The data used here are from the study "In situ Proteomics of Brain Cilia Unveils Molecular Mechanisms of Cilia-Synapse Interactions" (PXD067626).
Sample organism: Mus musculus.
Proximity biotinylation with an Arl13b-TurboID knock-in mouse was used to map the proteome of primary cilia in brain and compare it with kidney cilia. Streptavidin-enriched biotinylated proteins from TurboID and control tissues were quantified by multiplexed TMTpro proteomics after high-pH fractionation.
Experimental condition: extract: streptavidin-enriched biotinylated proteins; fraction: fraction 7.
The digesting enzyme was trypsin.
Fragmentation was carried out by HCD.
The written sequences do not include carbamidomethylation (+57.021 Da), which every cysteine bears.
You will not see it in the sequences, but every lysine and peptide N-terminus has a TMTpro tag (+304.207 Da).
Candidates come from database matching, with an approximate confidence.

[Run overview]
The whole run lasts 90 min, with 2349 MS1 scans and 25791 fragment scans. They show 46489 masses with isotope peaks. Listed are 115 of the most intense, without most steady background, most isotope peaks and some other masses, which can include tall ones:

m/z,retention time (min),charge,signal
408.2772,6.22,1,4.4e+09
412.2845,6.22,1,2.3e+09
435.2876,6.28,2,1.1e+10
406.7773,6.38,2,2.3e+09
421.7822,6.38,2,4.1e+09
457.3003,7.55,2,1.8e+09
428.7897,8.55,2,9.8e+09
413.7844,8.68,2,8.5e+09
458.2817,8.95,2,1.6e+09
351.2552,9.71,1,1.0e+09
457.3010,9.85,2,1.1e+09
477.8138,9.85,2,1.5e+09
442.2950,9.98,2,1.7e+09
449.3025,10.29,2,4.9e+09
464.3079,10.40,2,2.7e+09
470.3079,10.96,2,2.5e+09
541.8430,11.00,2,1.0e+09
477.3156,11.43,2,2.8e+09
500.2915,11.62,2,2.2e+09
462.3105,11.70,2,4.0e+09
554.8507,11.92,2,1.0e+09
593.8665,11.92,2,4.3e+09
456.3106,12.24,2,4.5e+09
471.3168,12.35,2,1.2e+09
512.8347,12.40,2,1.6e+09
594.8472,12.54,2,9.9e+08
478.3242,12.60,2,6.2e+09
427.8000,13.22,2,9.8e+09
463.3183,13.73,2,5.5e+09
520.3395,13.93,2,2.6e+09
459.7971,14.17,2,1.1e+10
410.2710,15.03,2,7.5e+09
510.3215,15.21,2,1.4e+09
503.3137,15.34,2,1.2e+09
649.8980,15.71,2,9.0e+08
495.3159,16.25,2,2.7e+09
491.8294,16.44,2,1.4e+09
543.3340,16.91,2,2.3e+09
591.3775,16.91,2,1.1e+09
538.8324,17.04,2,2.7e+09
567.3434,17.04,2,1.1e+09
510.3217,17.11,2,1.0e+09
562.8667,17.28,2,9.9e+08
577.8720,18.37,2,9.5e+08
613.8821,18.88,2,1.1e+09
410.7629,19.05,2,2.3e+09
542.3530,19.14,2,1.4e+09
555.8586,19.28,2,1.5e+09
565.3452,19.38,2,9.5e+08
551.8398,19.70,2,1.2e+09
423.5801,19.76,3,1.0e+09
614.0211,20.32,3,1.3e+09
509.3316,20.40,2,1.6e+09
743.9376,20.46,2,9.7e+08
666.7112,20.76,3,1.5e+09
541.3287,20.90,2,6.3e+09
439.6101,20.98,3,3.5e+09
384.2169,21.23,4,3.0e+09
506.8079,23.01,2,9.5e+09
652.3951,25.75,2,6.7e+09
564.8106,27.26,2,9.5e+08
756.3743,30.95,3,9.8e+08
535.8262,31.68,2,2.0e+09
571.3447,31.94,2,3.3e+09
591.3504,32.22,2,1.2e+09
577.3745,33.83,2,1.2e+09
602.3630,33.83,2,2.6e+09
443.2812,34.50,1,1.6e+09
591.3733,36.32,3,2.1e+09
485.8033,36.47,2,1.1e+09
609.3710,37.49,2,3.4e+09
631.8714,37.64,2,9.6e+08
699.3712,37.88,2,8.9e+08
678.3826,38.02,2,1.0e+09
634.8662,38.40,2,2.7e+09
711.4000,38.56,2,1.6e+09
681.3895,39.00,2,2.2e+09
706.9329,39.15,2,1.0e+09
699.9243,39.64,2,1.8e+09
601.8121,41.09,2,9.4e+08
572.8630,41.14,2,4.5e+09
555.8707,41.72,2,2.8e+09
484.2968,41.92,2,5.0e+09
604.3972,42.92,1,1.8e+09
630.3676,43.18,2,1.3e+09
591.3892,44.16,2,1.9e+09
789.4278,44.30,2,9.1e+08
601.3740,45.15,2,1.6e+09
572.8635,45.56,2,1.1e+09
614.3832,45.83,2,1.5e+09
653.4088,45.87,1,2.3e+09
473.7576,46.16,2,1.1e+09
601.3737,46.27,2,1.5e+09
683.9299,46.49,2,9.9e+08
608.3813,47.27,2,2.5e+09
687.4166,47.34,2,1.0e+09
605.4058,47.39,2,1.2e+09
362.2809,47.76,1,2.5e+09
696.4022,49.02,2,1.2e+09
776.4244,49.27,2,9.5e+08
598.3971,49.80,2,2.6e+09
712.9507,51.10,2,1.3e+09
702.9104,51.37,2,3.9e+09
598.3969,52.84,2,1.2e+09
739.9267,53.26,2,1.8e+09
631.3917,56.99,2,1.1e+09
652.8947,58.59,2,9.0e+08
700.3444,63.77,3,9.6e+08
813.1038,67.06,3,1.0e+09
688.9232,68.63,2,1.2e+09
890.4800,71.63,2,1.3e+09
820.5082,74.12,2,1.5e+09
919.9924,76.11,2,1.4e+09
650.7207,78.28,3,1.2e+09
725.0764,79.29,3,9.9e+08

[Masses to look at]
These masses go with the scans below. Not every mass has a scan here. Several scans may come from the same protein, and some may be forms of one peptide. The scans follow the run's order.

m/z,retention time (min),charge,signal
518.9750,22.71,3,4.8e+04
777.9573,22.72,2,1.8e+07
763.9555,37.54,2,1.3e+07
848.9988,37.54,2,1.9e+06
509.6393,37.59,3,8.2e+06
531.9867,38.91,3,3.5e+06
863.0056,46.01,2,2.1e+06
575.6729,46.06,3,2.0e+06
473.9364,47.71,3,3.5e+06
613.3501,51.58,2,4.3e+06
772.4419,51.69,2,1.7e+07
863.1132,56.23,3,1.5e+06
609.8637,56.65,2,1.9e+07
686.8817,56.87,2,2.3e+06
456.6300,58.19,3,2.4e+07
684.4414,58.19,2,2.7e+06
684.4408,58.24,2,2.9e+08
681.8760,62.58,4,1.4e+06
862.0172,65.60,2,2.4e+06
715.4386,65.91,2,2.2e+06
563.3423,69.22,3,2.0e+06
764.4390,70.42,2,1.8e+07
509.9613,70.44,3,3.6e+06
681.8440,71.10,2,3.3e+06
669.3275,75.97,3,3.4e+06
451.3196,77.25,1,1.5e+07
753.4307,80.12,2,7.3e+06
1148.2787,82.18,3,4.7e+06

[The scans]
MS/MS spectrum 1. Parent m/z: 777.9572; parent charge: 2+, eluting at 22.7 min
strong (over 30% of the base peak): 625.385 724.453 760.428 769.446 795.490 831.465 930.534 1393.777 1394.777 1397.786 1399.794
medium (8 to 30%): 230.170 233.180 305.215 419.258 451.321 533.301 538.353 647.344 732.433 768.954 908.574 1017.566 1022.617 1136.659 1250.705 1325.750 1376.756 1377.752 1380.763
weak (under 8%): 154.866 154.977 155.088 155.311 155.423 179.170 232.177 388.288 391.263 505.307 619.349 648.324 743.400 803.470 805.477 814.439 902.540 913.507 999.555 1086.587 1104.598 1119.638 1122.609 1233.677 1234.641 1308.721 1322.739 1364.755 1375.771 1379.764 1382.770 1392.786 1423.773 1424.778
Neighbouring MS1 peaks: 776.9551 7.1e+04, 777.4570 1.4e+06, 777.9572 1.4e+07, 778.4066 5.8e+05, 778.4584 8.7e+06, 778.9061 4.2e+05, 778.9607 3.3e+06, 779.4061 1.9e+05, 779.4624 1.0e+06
Fragment assignments: 451.321: y1 +K, 538.353: y2 +S, 625.385: y3 +S, 724.453: y4 +V, 795.490: y5 +A, 908.574: y6 +L, 1022.617: y7 +N, 1136.659: y8 +N, 419.258: b1 +N, 533.301: b2 +N, 647.344: b3 +N, 760.428: b4 +L, 831.465: b5 +A, 930.534: b6 +V, 1017.566: b7 +S, 1104.598: b8 +S, 1119.638: y8-NH3, 743.400: b4-NH3, 814.439: b5-NH3, 913.507: b6-NH3, 999.555: b7-H2O, 1086.587: b8-H2O, 391.263: a1, 505.307: a2, 619.349: a3, 732.433: a4, 803.470: a5, 902.540: a6, 768.954: parent-H2O^2, 769.446: parent-NH3^2, 305.215: whole tag
Proposed peptide: NNNLAVSSK
Conf.: high
Close rivals: none found
Protein: V-type proton ATPase subunit C 1 (Atp6v1c1, Q9Z1G3)

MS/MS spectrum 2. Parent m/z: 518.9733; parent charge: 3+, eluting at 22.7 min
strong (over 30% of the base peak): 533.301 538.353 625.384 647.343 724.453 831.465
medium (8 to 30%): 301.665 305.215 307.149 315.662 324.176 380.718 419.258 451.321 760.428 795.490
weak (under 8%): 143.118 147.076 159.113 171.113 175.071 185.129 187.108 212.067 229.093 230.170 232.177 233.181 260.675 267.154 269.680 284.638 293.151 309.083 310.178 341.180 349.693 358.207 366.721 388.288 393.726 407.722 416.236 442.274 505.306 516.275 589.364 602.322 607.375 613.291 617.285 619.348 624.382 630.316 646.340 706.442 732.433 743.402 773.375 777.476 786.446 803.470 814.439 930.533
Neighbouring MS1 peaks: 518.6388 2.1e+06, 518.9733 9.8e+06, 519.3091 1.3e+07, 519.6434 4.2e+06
Same neutral mass as scan 1, in a different charge state and at about the same time. Shared peaks include that scan's b4, b5, b6, y1, y2, y3, y4 and y5.
Fragment assignments: 451.321: y1 +K, 538.353: y2 +S, 269.680: y2^2, 625.384: y3 +S, 724.453: y4 +V, 795.490: y5 +A, 419.258: b1 +N, 533.301: b2 +N, 647.343: b3 +N, 760.428: b4 +L, 831.465: b5 +A, 930.533: b6 +V, 260.675: y2-H2O^2, 607.375: y3-H2O, 706.442: y4-H2O, 777.476: y5-H2O, 516.275: b2-NH3, 630.316: b3-NH3, 743.402: b4-NH3, 814.439: b5-NH3, 505.306: a2, 619.348: a3, 732.433: a4, 803.470: a5, 143.118: internal AV-CO, 147.076: internal SS-CO, 159.113: internal VS-CO, 171.113: internal AV, 175.071: internal SS, 185.129: internal LA, 187.108: internal VS, 229.093: internal NN, 305.215: whole tag
Proposed peptide: NNNLAVSSK
Conf.: high
Close rivals: none found
Protein: V-type proton ATPase subunit C 1 (Atp6v1c1, Q9Z1G3)

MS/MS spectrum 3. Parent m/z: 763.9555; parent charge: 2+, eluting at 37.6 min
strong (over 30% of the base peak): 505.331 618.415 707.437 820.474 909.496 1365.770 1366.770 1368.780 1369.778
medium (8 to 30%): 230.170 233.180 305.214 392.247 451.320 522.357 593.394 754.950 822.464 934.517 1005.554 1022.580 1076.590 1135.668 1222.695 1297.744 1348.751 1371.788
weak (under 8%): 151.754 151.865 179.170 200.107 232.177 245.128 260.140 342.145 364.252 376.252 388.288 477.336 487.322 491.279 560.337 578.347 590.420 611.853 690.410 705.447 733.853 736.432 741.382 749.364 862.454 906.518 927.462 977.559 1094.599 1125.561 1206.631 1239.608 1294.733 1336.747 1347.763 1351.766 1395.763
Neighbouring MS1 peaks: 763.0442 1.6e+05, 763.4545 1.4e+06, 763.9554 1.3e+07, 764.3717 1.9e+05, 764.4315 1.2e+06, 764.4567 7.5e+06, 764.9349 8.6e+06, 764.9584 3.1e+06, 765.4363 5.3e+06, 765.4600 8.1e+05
Fragment assignments: 451.320: y1 +K, 522.357: y2 +A, 593.394: y3 +A, 707.437: y4 +N, 822.464: y5 +D, 909.496: y6 +S, 1022.580: y7 +I, 1135.668: y8 +L, 392.247: b1 +S, 505.331: b2 +L, 618.415: b3 +I, 705.447: b4 +S, 820.474: b5 +D, 934.517: b6 +N, 1005.554: b7 +A, 1076.590: b8 +A, 690.410: y4-NH3, 487.322: b2-H2O, 364.252: a1, 477.336: a2, 590.420: a3, 906.518: a6, 977.559: a7, 754.950: parent-H2O^2, 305.214: whole tag
Proposed peptide: SLISDNAAK
Conf.: high
Close rivals: none found
Protein: Serine/threonine-protein phosphatase 2A 56 kDa regulatory subunit gamma isoform (Ppp2r5c, Q60996)

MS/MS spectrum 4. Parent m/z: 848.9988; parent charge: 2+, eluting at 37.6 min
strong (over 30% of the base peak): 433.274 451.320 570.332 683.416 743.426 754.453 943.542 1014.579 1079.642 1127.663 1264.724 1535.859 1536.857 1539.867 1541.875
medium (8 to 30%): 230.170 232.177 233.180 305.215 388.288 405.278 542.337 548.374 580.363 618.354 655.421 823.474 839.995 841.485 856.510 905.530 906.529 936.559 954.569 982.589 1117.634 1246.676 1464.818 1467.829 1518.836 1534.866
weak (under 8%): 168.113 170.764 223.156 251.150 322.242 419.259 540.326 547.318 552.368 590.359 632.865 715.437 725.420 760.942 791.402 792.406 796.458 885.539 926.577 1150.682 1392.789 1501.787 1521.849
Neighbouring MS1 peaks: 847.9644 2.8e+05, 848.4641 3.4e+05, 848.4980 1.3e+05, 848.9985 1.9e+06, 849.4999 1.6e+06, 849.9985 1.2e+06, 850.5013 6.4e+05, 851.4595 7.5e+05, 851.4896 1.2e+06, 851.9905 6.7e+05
Fragment assignments: 451.320: y1 +K, 580.363: y2 +E, 743.426: y3 +Y, 856.510: y4 +I, 943.542: y5 +S, 1014.579: y6 +A, 1127.663: y7 +L, 1264.724: y8 +H, 632.865: y8^2, 433.274: b1 +Q, 570.332: b2 +H, 683.416: b3 +L, 754.453: b4 +A, 841.485: b5 +S, 954.569: b6 +I, 1117.634: b7 +Y, 1246.676: b8 +E, 725.420: y3-H2O, 823.474: b5-H2O, 936.559: b6-H2O, 405.278: a1, 542.337: a2, 655.421: a3, 926.577: a6, 839.995: parent-H2O^2, 223.156: internal HL-CO, 251.150: internal HL, 305.215: whole tag
Proposed peptide: QHLASIYEK
Conf.: high
Close rivals: none found
Protein: COP9 signalosome complex subunit 4 (Cops4, O88544)

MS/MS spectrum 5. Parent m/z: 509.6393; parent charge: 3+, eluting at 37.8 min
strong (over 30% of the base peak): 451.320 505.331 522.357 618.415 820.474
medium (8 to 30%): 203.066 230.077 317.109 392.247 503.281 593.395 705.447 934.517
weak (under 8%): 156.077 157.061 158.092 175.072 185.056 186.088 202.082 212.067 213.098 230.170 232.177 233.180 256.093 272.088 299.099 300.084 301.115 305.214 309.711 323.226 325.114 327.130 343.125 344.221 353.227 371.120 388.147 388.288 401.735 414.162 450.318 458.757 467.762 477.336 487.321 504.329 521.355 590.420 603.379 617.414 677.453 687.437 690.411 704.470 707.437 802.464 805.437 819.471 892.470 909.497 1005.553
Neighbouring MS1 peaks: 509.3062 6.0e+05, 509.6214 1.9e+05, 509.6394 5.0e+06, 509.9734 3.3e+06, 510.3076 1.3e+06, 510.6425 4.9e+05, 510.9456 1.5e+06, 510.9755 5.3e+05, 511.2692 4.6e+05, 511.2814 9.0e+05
Same neutral mass as scan 3, at another charge and at about the same time. Recurring here: that scan's b5, b6, b7, y1, y2, y3, y4 and y6.
Fragment assignments: 451.320: y1 +K, 522.357: y2 +A, 593.395: y3 +A, 707.437: y4 +N, 909.497: y6 +SD, 392.247: b1 +S, 505.331: b2 +L, 618.415: b3 +I, 705.447: b4 +S, 820.474: b5 +D, 934.517: b6 +N, 1005.553: b7 +A, 690.411: y4-NH3, 805.437: y5-NH3, 892.470: y6-NH3, 503.281: y7-NH3^2, 487.321: b2-H2O, 687.437: b4-H2O, 802.464: b5-H2O, 477.336: a2, 590.420: a3, 677.453: a4, 158.092: internal NA-CO, 175.072: internal SD-CO, 185.056: internal SD-H2O, 186.088: internal NA, 202.082: internal DN-CO, 203.066: internal SD, 230.077: internal DN, 299.099: internal SDN-H2O, 301.115: internal DNA, 317.109: internal SDN, 388.147: internal SDNA, 305.214: whole tag
Proposed peptide: SLISDNAAK
Conf.: high
Close rivals: none found
Protein: Serine/threonine-protein phosphatase 2A 56 kDa regulatory subunit gamma isoform (Ppp2r5c, Q60996)

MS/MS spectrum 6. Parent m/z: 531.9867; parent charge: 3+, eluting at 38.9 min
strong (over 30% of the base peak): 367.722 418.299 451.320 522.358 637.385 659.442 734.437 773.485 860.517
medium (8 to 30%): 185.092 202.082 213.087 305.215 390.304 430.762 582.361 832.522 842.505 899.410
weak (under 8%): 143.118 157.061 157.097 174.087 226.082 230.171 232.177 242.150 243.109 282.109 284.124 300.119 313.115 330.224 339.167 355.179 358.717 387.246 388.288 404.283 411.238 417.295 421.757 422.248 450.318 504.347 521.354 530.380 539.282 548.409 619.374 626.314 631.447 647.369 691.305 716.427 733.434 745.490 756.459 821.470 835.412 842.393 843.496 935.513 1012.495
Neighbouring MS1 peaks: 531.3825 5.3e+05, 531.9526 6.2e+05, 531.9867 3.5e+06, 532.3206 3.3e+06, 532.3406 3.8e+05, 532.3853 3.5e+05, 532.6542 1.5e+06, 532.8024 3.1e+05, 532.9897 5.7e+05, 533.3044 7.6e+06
Fragment assignments: 451.320: y1 +K, 522.358: y2 +A, 637.385: y3 +D, 734.437: y4 +P, 367.722: y4^2, 821.470: y5 +S, 411.238: y5^2, 935.513: y6 +N, 418.299: b1 +I, 659.442: b3 +LQ, 773.485: b4 +N, 860.517: b5 +S, 504.347: y2-H2O, 619.374: y3-H2O, 716.427: y4-H2O, 358.717: y4-H2O^2, 756.459: b4-NH3, 842.505: b5-H2O, 843.496: b5-NH3, 390.304: a1, 631.447: a3, 745.490: a4, 832.522: a5, 157.097: internal SP-CO, 174.087: internal NS-CO, 185.092: internal SP, 202.082: internal NS, 213.087: internal PD, 242.150: internal LQ, 243.109: internal QN, 282.109: internal SPD-H2O, 284.124: internal PDA, 300.119: internal SPD, 305.215: whole tag
Proposed peptide: ILQNSPDAK
Conf.: high
Close rivals: none found
Protein: Ras-related GTP-binding protein A (Rraga, Q80X95)

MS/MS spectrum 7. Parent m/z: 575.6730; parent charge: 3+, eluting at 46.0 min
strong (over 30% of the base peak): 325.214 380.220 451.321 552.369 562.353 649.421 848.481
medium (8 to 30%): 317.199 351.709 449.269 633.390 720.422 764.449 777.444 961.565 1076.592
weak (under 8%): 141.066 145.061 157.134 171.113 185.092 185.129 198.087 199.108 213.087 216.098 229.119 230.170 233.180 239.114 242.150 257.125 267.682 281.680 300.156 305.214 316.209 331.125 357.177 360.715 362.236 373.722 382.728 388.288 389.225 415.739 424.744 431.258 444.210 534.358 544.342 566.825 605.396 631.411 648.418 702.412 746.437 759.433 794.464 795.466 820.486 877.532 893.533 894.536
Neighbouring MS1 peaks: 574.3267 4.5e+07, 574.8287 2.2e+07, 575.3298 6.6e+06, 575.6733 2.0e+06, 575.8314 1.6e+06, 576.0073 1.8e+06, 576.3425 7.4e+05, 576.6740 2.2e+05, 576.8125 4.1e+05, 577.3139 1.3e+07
Fragment assignments: 451.321: y1 +K, 552.369: y2 +T, 649.421: y3 +P, 325.214: y3^2, 764.449: y4 +D, 382.728: y4^2, 877.532: y5 +L, 362.236: b1 +G, 449.269: b2 +S, 562.353: b3 +L, 633.390: b4 +A, 720.422: b5 +S, 777.444: b6 +G, 848.481: b7 +A, 961.565: b8 +L, 1076.592: b9 +D, 267.682: y2-H2O^2, 631.411: y3-H2O, 316.209: y3-H2O^2, 746.437: y4-H2O, 373.722: y4-H2O^2, 431.258: b2-H2O, 544.342: b3-H2O, 702.412: b5-H2O, 759.433: b6-H2O, 534.358: a3, 605.396: a4, 820.486: a7, 145.061: internal SG, 157.134: internal LA-CO, 171.113: internal PT-CO, 185.092: internal DP-CO, 185.129: internal LA, 198.087: internal ASG-H2O, 199.108: internal PT, 213.087: internal DP, 216.098: internal ASG, 229.119: internal LD, 242.150: internal GAL, 300.156: internal ALD, 357.177: internal GALD, 305.214: whole tag
Proposed peptide: GSLASGALDPTK
Conf.: high
Close rivals: none found
Protein: Breakpoint cluster region protein (Bcr, Q6PAJ1)

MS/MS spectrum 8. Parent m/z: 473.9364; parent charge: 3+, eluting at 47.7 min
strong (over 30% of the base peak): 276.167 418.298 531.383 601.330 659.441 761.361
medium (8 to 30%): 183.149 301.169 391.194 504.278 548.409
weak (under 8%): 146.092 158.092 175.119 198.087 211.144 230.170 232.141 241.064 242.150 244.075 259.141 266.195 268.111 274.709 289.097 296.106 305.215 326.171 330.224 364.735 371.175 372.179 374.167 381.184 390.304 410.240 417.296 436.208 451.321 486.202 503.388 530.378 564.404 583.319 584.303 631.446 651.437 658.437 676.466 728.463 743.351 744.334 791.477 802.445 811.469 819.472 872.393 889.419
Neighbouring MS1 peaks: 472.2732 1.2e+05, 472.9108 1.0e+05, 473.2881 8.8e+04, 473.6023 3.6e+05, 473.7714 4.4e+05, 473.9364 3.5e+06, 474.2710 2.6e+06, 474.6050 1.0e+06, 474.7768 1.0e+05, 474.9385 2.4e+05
Fragment assignments: 175.119: y1 +R, 276.167: y2 +T, 391.194: y3 +D, 504.278: y4 +I, 601.330: y5 +P, 301.169: y5^2, 761.361: y6 +C, 381.184: y6^2, 889.419: y7 +Q, 418.298: b1 +L, 531.383: b2 +L, 659.441: b3 +Q, 819.472: b4 +C, 158.092: y1-NH3, 259.141: y2-NH3, 374.167: y3-NH3, 583.319: y5-H2O, 584.303: y5-NH3, 743.351: y6-H2O, 744.334: y6-NH3, 372.179: y6-H2O^2, 872.393: y7-NH3, 436.208: y7-H2O^2, 802.445: b4-NH3, 390.304: a1, 503.388: a2, 631.446: a3, 791.477: a4, 183.149: internal PI-CO, 211.144: internal PI, 242.150: internal LQ, 289.097: internal QC, 326.171: internal PID, 371.175: internal CPI, 486.202: internal CPID, 305.215: whole tag
Proposed peptide: LLQCPIDTR
Conf.: high
Close rivals: none found
Protein: Actin-related protein 10 (Actr10, Q9QZB7)

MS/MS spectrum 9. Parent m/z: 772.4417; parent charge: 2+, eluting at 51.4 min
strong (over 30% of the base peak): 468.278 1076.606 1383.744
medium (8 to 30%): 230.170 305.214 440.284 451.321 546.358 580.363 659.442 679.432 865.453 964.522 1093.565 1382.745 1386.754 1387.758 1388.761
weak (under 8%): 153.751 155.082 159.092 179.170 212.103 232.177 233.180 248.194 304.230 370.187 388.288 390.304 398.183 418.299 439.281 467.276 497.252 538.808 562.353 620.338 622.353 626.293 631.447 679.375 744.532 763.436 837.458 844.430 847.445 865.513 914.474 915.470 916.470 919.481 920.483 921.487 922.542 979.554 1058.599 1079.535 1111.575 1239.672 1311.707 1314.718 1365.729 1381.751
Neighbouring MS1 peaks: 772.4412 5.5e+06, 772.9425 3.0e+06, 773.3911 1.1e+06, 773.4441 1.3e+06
Fragment assignments: 451.321: y1 +K, 580.363: y2 +E, 679.432: y3 +V, 865.513: y4 +W, 979.554: y6 +GG, 1076.606: y7 +P, 538.808: y7^2, 468.278: b1 +Y, 622.353: b3 +PG, 679.375: b4 +G, 865.453: b5 +W, 964.522: b6 +V, 1093.565: b7 +E, 562.353: y2-H2O, 1058.599: y7-H2O, 847.445: b5-H2O, 440.284: a1, 837.458: a5, 763.436: parent-H2O^2, 155.082: internal PG, 212.103: internal PGG, 398.183: internal PGGW, 497.252: internal PGGWV, 626.293: internal PGGWVE, 159.092: imm. W, 305.214: whole tag
Proposed peptide: YPGGWVEK
Conf.: high
Close rivals: none found
Protein: Sodium/potassium-transporting ATPase subunit alpha-2 (Atp1a2, Q6PIE5)

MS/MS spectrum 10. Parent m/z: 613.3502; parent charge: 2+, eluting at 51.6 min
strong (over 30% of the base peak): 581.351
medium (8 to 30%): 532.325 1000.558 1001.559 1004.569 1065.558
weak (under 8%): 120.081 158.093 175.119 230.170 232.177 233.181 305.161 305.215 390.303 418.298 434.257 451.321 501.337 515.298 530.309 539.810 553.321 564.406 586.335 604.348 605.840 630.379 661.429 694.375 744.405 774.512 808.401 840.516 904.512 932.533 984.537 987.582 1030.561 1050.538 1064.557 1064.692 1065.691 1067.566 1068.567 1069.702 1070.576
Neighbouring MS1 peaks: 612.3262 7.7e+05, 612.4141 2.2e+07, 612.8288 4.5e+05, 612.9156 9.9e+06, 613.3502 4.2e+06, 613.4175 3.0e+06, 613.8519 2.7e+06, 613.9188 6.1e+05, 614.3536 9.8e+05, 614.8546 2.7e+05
Fragment assignments: 175.119: y1 +R, 532.325: y4 +PLF, 808.401: y6 +M(ox)E, 418.298: b1 +I, 694.375: b3 +M(ox)E, 904.512: b5 +PL, 158.093: y1-NH3, 305.161: y2-NH3, 515.298: y4-NH3, 744.405: y6-CH4SO, 501.337: b2-CH4SO, 630.379: b3-CH4SO, 840.516: b5-CH4SO, 987.582: b6-CH4SO, 390.303: a1, 581.351: parent-CH4SO^2, 604.348: parent-H2O^2, 120.081: imm. F, 305.215: whole tag
Proposed peptide: IM(ox)EPLFR
Conf.: fairly high
Close rivals: none found
Protein: Serine/threonine-protein phosphatase 2A 56 kDa regulatory subunit gamma isoform (Ppp2r5c, Q60996)

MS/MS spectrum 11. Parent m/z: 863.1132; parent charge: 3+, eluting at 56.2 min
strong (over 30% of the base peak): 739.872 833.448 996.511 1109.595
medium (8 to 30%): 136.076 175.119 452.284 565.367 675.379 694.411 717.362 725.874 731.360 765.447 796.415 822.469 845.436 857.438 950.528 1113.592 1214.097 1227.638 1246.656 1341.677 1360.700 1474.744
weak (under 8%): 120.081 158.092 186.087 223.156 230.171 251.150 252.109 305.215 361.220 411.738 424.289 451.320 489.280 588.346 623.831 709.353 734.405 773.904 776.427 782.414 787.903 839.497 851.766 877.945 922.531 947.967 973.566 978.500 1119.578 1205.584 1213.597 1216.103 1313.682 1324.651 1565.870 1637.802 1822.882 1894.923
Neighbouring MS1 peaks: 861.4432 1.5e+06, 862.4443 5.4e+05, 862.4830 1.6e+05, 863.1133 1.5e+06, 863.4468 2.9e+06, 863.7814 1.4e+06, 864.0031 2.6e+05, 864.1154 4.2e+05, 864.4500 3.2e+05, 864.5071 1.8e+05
Fragment assignments: 175.119: y1 +R, 361.220: y3 +SV, 489.280: y4 +Q, 588.346: y5 +V, 675.379: y6 +S, 776.427: y7 +T, 833.448: y8 +G, 996.511: y9 +Y, 1109.595: y10 +L, 1246.656: y11 +H, 623.831: y11^2, 1360.700: y12 +N, 1474.744: y13 +N, 1637.802: y14 +Y, 1822.882: y16 +GQ, 452.284: b1 +F, 565.367: b2 +I, 694.411: b3 +E, 765.447: b4 +A, 822.469: b5 +G, 950.528: b6 +Q, 1113.592: b7 +Y, 1227.638: b8 +N, 1341.677: b9 +N, 739.872: b10^2 +H, 796.415: b11^2 +L, 877.945: b12^2 +Y, 158.092: y1-NH3, 978.500: y9-H2O, 1324.651: b9-NH3, 731.360: b10-NH3^2, 787.903: b11-NH3^2, 947.967: b14-H2O^2, 424.289: a1, 922.531: a6, 1313.682: a9, 857.438: parent-NH3^3, 186.087: internal GQ, 223.156: internal HL-CO, 251.150: internal HL, 252.109: internal NH, 120.081: imm. F, 136.076: imm. Y, 305.215: whole tag
Proposed peptide: FIEAGQYNNHLYGTSVQSVR
Conf.: high
Close rivals: none found
Protein: Disks large homolog 1 (Dlg1, Q811D0)

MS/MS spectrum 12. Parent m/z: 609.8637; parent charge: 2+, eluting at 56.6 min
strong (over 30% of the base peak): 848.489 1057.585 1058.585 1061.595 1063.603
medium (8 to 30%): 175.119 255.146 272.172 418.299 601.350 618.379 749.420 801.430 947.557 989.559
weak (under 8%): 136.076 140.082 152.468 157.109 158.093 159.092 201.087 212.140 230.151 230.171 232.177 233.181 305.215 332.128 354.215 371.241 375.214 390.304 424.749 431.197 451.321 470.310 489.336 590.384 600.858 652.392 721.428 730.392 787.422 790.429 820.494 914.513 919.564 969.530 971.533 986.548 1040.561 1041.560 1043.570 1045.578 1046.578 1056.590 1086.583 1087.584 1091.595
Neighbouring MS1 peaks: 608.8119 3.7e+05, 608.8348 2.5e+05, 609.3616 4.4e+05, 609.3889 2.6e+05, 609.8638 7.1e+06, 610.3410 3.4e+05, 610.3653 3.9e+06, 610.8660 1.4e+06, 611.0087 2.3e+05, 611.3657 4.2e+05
Fragment assignments: 175.119: y1 +R, 272.172: y2 +P, 371.241: y3 +V, 470.310: y4 +V, 601.350: y5 +M, 730.392: y6 +E, 801.430: y7 +A, 418.299: b1 +L, 489.336: b2 +A, 618.379: b3 +E, 749.420: b4 +M, 848.489: b5 +V, 947.557: b6 +V, 157.109: y1-H2O, 158.093: y1-NH3, 255.146: y2-NH3, 354.215: y3-NH3, 390.304: a1, 590.384: a3, 721.428: a4, 820.494: a5, 919.564: a6, 600.858: parent-H2O^2, 332.128: internal AEM, 431.197: internal AEMV, 305.215: whole tag
Proposed peptide: LAEMVVPR
Conf.: high
Close rivals: none found
Protein: V-type proton ATPase subunit C 1 (Atp6v1c1, Q9Z1G3)

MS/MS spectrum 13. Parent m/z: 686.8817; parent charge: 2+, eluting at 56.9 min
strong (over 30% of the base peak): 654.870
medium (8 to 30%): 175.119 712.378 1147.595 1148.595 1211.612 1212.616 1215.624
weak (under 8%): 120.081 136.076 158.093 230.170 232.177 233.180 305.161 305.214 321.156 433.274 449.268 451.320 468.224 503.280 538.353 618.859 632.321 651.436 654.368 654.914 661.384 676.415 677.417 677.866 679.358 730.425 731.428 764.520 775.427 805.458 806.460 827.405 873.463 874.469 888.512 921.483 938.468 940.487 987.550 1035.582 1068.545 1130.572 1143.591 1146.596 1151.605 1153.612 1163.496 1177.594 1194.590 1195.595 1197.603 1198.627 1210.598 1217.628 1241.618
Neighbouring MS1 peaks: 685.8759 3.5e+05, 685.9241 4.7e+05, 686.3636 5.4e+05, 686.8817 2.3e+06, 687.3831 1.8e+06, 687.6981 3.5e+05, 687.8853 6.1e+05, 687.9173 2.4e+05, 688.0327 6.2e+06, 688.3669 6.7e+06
Fragment assignments: 175.119: y1 +R, 712.378: y5, 827.405: y6 +N(deam), 940.487: y7 +I, 433.274: b1 +Q, 661.384: b3 +IN(deam), 775.427: b4 +N, 888.512: b5 +I, 1035.582: b6 +F, 158.093: y1-NH3, 321.156: y2-NH3, 468.224: y3-NH3, 120.081: imm. F, 136.076: imm. Y, 305.214: whole tag
Proposed peptide: QIN(deam)NIFYR
Conf.: high
Close rivals: none found
Protein: Serine/threonine-protein phosphatase 2A 56 kDa regulatory subunit gamma isoform (Ppp2r5c, Q60996)

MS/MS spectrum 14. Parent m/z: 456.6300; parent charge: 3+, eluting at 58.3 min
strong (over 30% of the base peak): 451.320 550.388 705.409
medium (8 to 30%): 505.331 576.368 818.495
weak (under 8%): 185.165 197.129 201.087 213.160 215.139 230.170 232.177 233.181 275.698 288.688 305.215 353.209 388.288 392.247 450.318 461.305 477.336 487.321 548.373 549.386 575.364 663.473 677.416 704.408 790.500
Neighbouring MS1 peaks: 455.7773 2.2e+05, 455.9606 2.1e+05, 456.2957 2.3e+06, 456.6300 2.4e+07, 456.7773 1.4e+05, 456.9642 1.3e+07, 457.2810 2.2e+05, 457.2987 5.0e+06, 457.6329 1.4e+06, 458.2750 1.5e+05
Fragment assignments: 451.320: y1 +K, 550.388: y2 +V, 275.698: y2^2, 663.473: y3 +I, 392.247: b1 +S, 505.331: b2 +L, 576.368: b3 +A, 705.409: b4 +E, 818.495: b5 +I, 487.321: b2-H2O, 477.336: a2, 548.373: a3, 677.416: a4, 790.500: a5, 185.165: internal IV-CO, 201.087: internal AE, 213.160: internal IV, 305.215: whole tag
Proposed peptide: SLAEIVK
Conf.: high
Close rivals: none found
Protein: V-type proton ATPase subunit C 1 (Atp6v1c1, Q9Z1G3)

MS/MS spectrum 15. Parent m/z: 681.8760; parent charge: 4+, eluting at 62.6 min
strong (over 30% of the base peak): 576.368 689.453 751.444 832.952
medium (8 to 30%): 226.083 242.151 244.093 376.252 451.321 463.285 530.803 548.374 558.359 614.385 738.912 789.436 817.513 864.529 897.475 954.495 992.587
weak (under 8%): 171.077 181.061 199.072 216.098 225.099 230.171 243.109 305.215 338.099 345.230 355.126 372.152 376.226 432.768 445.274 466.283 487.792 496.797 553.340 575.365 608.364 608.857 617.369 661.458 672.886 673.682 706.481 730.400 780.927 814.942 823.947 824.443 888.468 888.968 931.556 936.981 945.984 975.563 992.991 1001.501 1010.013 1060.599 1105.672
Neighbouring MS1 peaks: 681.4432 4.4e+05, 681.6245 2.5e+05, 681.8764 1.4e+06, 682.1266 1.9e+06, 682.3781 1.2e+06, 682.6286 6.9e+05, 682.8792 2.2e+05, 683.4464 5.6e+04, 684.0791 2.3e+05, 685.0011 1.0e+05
Fragment assignments: 451.321: y1 +K, 614.385: y2 +Y, 751.444: y3 +H, 376.226: y3^2, 864.529: y4 +I, 432.768: y4^2, 992.587: y5 +Q, 496.797: y5^2, 1105.672: y6 +L, 553.340: y6^2, 617.369: y7^2 +Q, 738.912: y9^2 +NE, 789.436: y10^2 +T, 832.952: y11^2 +S, 897.475: y12^2 +E, 954.495: y13^2 +N, 376.252: b1 +A, 463.285: b2 +S, 576.368: b3 +L, 689.453: b4 +L, 817.513: b5 +Q, 931.556: b6 +N, 1060.599: b7 +E, 975.563: y5-NH3, 608.857: y7-NH3^2, 672.886: y8-H2O^2, 730.400: y9-NH3^2, 780.927: y10-NH3^2, 823.947: y11-H2O^2, 824.443: y11-NH3^2, 888.468: y12-H2O^2, 888.968: y12-NH3^2, 945.984: y13-NH3^2, 1010.013: y14-NH3^2, 445.274: b2-H2O, 558.359: b3-H2O, 548.374: a3, 661.458: a4, 216.098: internal TN, 226.083: internal NE-H2O, 242.151: internal LQ, 243.109: internal QN, 244.093: internal NE, 372.152: internal QNE, 305.215: whole tag
Proposed peptide: ASLLQNESTNEQLQIHYK
Conf.: high
Close rivals: none found
Protein: COP9 signalosome complex subunit 4 (Cops4, O88544)

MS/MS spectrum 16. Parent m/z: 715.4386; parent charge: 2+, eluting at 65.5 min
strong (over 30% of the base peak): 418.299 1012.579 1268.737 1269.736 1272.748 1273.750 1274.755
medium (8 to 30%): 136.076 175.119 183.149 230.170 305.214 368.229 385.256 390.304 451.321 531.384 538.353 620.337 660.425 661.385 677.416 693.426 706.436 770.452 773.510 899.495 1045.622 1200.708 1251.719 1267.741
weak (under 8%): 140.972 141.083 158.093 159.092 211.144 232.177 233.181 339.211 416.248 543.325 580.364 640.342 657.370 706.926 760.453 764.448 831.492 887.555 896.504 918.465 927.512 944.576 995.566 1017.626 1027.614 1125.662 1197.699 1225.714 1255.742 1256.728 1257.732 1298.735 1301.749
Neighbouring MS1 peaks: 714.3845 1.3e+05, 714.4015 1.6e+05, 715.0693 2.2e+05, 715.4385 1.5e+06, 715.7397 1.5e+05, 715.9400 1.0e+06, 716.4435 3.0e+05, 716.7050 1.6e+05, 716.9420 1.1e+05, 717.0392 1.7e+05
Fragment assignments: 175.119: y1 +R, 385.256: y3 +PI, 543.325: y5 +GT, 657.370: y6 +N, 770.452: y7 +I, 899.495: y8 +E, 1012.579: y9 +L, 418.299: b1 +I, 531.384: b2 +L, 660.425: b3 +E, 773.510: b4 +I, 887.555: b5 +N, 944.576: b6 +G, 1045.622: b7 +T, 158.093: y1-NH3, 368.229: y3-NH3, 640.342: y6-NH3, 1027.614: b7-H2O, 390.304: a1, 1017.626: a7, 706.436: parent-H2O^2, 706.926: parent-NH3^2, 305.214: whole tag
Proposed peptide: ILEINGTPIR
Conf.: high
Close rivals: none found
Protein: LIM domain kinase 1 (Limk1, P53668)

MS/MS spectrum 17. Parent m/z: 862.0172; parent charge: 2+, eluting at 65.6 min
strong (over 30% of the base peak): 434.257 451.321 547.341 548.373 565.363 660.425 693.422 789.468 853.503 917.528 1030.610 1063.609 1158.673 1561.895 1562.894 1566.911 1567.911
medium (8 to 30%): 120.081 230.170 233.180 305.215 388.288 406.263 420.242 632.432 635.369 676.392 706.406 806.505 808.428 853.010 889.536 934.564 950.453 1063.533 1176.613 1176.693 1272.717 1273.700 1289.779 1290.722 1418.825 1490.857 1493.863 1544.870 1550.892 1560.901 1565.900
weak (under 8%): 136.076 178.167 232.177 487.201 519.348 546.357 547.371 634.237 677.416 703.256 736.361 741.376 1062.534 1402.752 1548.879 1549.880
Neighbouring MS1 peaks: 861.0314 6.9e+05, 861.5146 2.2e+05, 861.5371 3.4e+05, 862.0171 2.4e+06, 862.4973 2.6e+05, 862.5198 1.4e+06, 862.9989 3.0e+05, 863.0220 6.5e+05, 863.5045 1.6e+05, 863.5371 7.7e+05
Fragment assignments: 451.321: y1 +K, 565.363: y2 +N, 693.422: y3 +Q, 806.505: y4 +L, 934.564: y5 +Q, 1063.609: y6 +E, 1176.693: y7 +I, 1289.779: y8 +L, 434.257: b1 +E, 547.341: b2 +L, 660.425: b3 +I, 789.468: b4 +E, 917.528: b5 +Q, 1030.610: b6 +L, 1158.673: b7 +Q, 1272.717: b8 +N, 676.392: y3-NH3, 406.263: a1, 519.348: a2, 632.432: a3, 889.536: a5, 853.010: parent-H2O^2, 853.503: parent-NH3^2, 305.215: whole tag
Proposed peptide: ELIEQLQNK
Conf.: fairly high
Close rivals: none found
Protein: Stress-induced-phosphoprotein 1 (Stip1, Q60864) (or a close relative)

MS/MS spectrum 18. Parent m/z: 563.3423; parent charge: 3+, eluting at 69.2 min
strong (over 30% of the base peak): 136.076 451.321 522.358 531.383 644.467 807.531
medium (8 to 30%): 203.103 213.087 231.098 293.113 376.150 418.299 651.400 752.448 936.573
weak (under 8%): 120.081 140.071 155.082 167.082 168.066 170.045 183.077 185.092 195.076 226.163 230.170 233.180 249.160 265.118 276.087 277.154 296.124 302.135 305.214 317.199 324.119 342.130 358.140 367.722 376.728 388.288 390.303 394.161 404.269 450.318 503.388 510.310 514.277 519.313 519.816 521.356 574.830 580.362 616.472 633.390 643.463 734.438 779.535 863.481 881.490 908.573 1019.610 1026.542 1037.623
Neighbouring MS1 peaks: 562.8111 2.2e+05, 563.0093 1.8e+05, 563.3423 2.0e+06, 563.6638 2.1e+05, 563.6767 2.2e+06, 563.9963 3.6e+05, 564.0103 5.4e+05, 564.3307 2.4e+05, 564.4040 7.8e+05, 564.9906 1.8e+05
Fragment assignments: 451.321: y1 +K, 226.163: y1^2, 522.358: y2 +A, 651.400: y3 +E, 752.448: y4 +T, 376.728: y4^2, 881.490: y5 +E, 418.299: b1 +L, 531.383: b2 +L, 644.467: b3 +I, 807.531: b4 +Y, 936.573: b5 +E, 1037.623: b6 +T, 633.390: y3-H2O, 317.199: y3-H2O^2, 734.438: y4-H2O, 367.722: y4-H2O^2, 863.481: y5-H2O, 1026.542: y6-H2O, 1019.610: b6-H2O, 390.303: a1, 503.388: a2, 616.472: a3, 779.535: a4, 908.573: a5, 203.103: internal ET-CO, 213.087: internal ET-H2O, 231.098: internal ET, 249.160: internal IY-CO, 265.118: internal YE-CO, 277.154: internal IY, 293.113: internal YE, 302.135: internal TEA, 376.150: internal YET-H2O, 394.161: internal YET, 136.076: imm. Y, 305.214: whole tag
Proposed peptide: LLIYETEAK
Conf.: high
Close rivals: none found
Protein: RNA-binding protein 25 (Rbm25, B2RY56)

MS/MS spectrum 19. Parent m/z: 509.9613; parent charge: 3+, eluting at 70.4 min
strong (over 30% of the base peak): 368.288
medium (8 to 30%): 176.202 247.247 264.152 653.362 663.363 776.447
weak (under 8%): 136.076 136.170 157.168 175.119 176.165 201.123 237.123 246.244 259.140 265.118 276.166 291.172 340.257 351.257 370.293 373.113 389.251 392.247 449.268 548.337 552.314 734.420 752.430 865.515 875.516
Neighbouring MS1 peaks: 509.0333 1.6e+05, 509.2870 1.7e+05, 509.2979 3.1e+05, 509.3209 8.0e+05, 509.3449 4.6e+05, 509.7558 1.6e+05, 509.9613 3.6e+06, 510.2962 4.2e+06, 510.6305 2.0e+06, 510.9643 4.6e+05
Fragment assignments: 175.119: y1 +R, 276.166: y2 +T, 389.251: y3 +I, 552.314: y4 +Y, 653.362: y5 +T, 752.430: y6 +V, 865.515: y7 +L, 392.247: b1 +S, 449.268: b2 +G, 548.337: b3 +V, 663.363: b4 +D, 776.447: b5 +L, 875.516: b6 +V, 259.140: y2-NH3, 734.420: y6-H2O, 136.076: imm. Y
Proposed peptide: SGVDLVTYITR
Conf.: high
Close rivals: none found
Protein: V-type proton ATPase subunit C 1 (Atp6v1c1, Q9Z1G3)

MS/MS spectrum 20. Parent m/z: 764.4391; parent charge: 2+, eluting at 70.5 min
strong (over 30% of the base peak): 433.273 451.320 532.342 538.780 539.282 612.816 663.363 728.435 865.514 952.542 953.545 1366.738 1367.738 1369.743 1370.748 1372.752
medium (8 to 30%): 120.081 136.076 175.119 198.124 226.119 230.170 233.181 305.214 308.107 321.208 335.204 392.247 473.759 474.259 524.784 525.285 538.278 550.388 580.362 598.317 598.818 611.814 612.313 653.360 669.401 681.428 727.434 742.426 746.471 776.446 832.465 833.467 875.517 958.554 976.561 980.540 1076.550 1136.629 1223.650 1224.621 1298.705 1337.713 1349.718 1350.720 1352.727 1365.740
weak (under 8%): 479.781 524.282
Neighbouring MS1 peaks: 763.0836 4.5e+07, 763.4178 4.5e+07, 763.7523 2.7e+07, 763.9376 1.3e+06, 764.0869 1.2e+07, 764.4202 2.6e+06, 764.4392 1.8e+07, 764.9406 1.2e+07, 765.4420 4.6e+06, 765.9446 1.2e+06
The same neutral mass as scan 19, in a different charge state and at about the same time. The peaks in common include scan 19's b1, b4, b5, b6, y1, y5 and y7.
Fragment assignments: 175.119: y1 +R, 653.360: y5, 865.514: y7 +LV, 980.540: y8 +D, 1136.629: y10 +GV, 392.247: b1 +S, 663.363: b4 +GVD, 776.446: b5 +L, 875.517: b6 +V, 976.561: b7 +T, 958.554: b7-H2O, 136.076: imm. Y, 305.214: whole tag
Proposed peptide: SGVDLVTYITR
Conf.: high
Close rivals: none found
Protein: V-type proton ATPase subunit C 1 (Atp6v1c1, Q9Z1G3)

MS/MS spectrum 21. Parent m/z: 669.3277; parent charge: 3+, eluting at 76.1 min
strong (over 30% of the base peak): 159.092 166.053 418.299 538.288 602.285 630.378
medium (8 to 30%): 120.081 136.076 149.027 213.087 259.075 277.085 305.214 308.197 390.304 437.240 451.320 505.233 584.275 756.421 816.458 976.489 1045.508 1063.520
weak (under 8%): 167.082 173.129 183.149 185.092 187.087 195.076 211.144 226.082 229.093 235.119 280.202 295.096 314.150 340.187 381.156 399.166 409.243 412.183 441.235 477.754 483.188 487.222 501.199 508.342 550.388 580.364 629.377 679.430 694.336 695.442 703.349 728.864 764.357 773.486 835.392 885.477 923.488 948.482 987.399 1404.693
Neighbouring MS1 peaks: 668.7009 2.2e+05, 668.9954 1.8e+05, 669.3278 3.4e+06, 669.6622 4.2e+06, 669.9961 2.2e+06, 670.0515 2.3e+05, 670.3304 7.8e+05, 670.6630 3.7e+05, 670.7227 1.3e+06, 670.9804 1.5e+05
Fragment assignments: 166.053: y1 +M(ox), 295.096: y2 +E, 505.233: y4 +PL, 602.285: y5 +P, 418.299: b1 +I, 630.378: b3 +PD, 816.458: b4 +W, 976.489: b5 +C, 1063.520: b6 +S, 1404.693: b9 +LNN, 277.085: y2-H2O, 441.235: y4-CH4SO, 487.222: y4-H2O, 538.288: y5-CH4SO, 584.275: y5-H2O, 1045.508: b6-H2O, 390.304: a1, 183.149: internal PL-CO, 185.092: internal PD-CO, 211.144: internal PL, 213.087: internal PD, 229.093: internal NN, 308.197: internal PPL, 340.187: internal PLE, 399.166: internal PDW, 437.240: internal PPLE, 159.092: imm. W, 305.214: whole tag
Proposed peptide: IPDWCSLNNPPLEM(ox)
Conf.: high
Close rivals: none found
Protein: Actin-related protein 10 (Actr10, Q9QZB7)

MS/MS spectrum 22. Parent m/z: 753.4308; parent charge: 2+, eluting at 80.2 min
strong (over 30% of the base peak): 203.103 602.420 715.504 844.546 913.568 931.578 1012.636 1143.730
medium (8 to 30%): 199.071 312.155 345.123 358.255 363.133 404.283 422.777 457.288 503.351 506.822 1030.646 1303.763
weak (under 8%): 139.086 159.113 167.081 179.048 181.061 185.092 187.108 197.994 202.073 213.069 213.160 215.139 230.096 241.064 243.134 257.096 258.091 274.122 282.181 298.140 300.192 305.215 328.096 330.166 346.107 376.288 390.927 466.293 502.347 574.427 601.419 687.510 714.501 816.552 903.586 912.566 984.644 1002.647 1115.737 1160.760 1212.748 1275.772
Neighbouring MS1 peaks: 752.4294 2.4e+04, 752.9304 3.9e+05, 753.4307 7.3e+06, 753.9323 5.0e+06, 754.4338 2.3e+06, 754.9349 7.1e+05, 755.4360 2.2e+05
Fragment assignments: 203.103: y2 +PS, 363.133: y3 +C, 404.283: b1 +V, 503.351: b2 +V, 602.420: b3 +V, 715.504: b4 +I, 844.546: b5 +E, 931.578: b6 +S, 1030.646: b7 +V, 1143.730: b8 +L, 1303.763: b9 +C, 185.092: y2-H2O, 345.123: y3-H2O, 913.568: b6-H2O, 1012.636: b7-H2O, 376.288: a1, 574.427: a3, 687.510: a4, 816.552: a5, 903.586: a6, 1002.647: a7, 1115.737: a8, 1275.772: a9, 159.113: internal SV-CO, 187.108: internal SV, 213.160: internal VI, 215.139: internal IE-CO, 230.096: internal CP-CO, 243.134: internal IE, 258.091: internal CP, 274.122: internal LC, 282.181: internal SVL-H2O, 300.192: internal SVL, 312.155: internal IES-H2O, 330.166: internal IES, 305.215: whole tag
Proposed peptide: VVVIESVLCPS
Conf.: high
Close rivals: none found
Protein: Actin-related protein 10 (Actr10, Q9QZB7)

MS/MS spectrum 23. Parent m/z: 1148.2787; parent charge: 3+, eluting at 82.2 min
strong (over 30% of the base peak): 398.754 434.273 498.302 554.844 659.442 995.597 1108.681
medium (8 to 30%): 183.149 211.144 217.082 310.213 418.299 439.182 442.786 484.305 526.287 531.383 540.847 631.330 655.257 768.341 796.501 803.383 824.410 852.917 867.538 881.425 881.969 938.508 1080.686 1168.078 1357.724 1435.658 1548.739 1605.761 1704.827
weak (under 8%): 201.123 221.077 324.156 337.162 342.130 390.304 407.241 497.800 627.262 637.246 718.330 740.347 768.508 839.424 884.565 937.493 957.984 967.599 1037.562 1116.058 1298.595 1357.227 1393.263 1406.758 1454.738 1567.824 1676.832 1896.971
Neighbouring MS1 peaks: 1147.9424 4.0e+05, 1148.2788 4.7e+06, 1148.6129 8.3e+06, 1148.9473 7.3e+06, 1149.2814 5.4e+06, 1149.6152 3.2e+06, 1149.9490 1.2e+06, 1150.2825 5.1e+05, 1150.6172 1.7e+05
Fragment assignments: nothing assigned
Proposed peptide: unknown

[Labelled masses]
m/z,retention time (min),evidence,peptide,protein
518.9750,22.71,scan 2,NNNLAVSSK,Atp6v1c1
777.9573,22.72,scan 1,NNNLAVSSK,Atp6v1c1
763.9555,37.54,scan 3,SLISDNAAK,Ppp2r5c
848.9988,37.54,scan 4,QHLASIYEK,Cops4
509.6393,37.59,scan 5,SLISDNAAK,Ppp2r5c
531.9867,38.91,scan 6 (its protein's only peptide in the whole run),ILQNSPDAK,Rraga (rests on one peptide)
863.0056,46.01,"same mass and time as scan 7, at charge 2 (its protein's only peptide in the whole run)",GSLASGALDPTK,Bcr (rests on one peptide)
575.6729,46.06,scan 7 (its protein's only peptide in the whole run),GSLASGALDPTK,Bcr (rests on one peptide)
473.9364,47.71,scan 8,LLQCPIDTR,Actr10
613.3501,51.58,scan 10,IM(ox)EPLFR,Ppp2r5c
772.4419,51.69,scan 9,YPGGWVEK,Atp1a2
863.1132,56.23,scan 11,FIEAGQYNNHLYGTSVQSVR,Dlg1
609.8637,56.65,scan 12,LAEMVVPR,Atp6v1c1
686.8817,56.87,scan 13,QIN(deam)NIFYR,Ppp2r5c
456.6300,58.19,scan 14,SLAEIVK,Atp6v1c1
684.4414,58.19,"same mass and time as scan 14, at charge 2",SLAEIVK,Atp6v1c1
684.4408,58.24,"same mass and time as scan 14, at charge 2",SLAEIVK,Atp6v1c1
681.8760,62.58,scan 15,ASLLQNESTNEQLQIHYK,Cops4
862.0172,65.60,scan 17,ELIEQLQNK,Stip1 (or a close relative)
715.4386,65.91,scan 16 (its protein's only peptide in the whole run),ILEINGTPIR,Limk1 (rests on one peptide)
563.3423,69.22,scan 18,LLIYETEAK,Rbm25
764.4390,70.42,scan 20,SGVDLVTYITR,Atp6v1c1
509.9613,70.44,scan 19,SGVDLVTYITR,Atp6v1c1
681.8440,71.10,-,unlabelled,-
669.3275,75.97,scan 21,IPDWCSLNNPPLEM(ox),Actr10
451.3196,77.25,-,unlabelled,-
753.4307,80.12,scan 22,VVVIESVLCPS,Actr10
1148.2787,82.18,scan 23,unlabelled,-

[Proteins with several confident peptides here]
- Scans 1, 2, 12, 14, 19 and 20: 4 peptides of V-type proton ATPase subunit C 1 (Atp6v1c1, Q9Z1G3). These scans cover residues 29-37, 94-104, 165-171 and 204-211 of its 382 residues.
- Scans 3, 5, 10 and 13: 3 peptides of Serine/threonine-protein phosphatase 2A 56 kDa regulatory subunit gamma isoform (Ppp2r5c, Q60996). These scans cover residues 203-210, 323-329 and 357-365 of its 524 residues.
- Scans 4 and 15: 2 peptides of COP9 signalosome complex subunit 4 (Cops4, O88544). These scans cover residues 108-116 and 171-188 of its 406 residues.
- Scans 8, 21 and 22: 3 peptides of Actin-related protein 10 (Actr10, Q9QZB7). These scans cover residues 89-99, 288-296 and 384-397 of its 417 residues.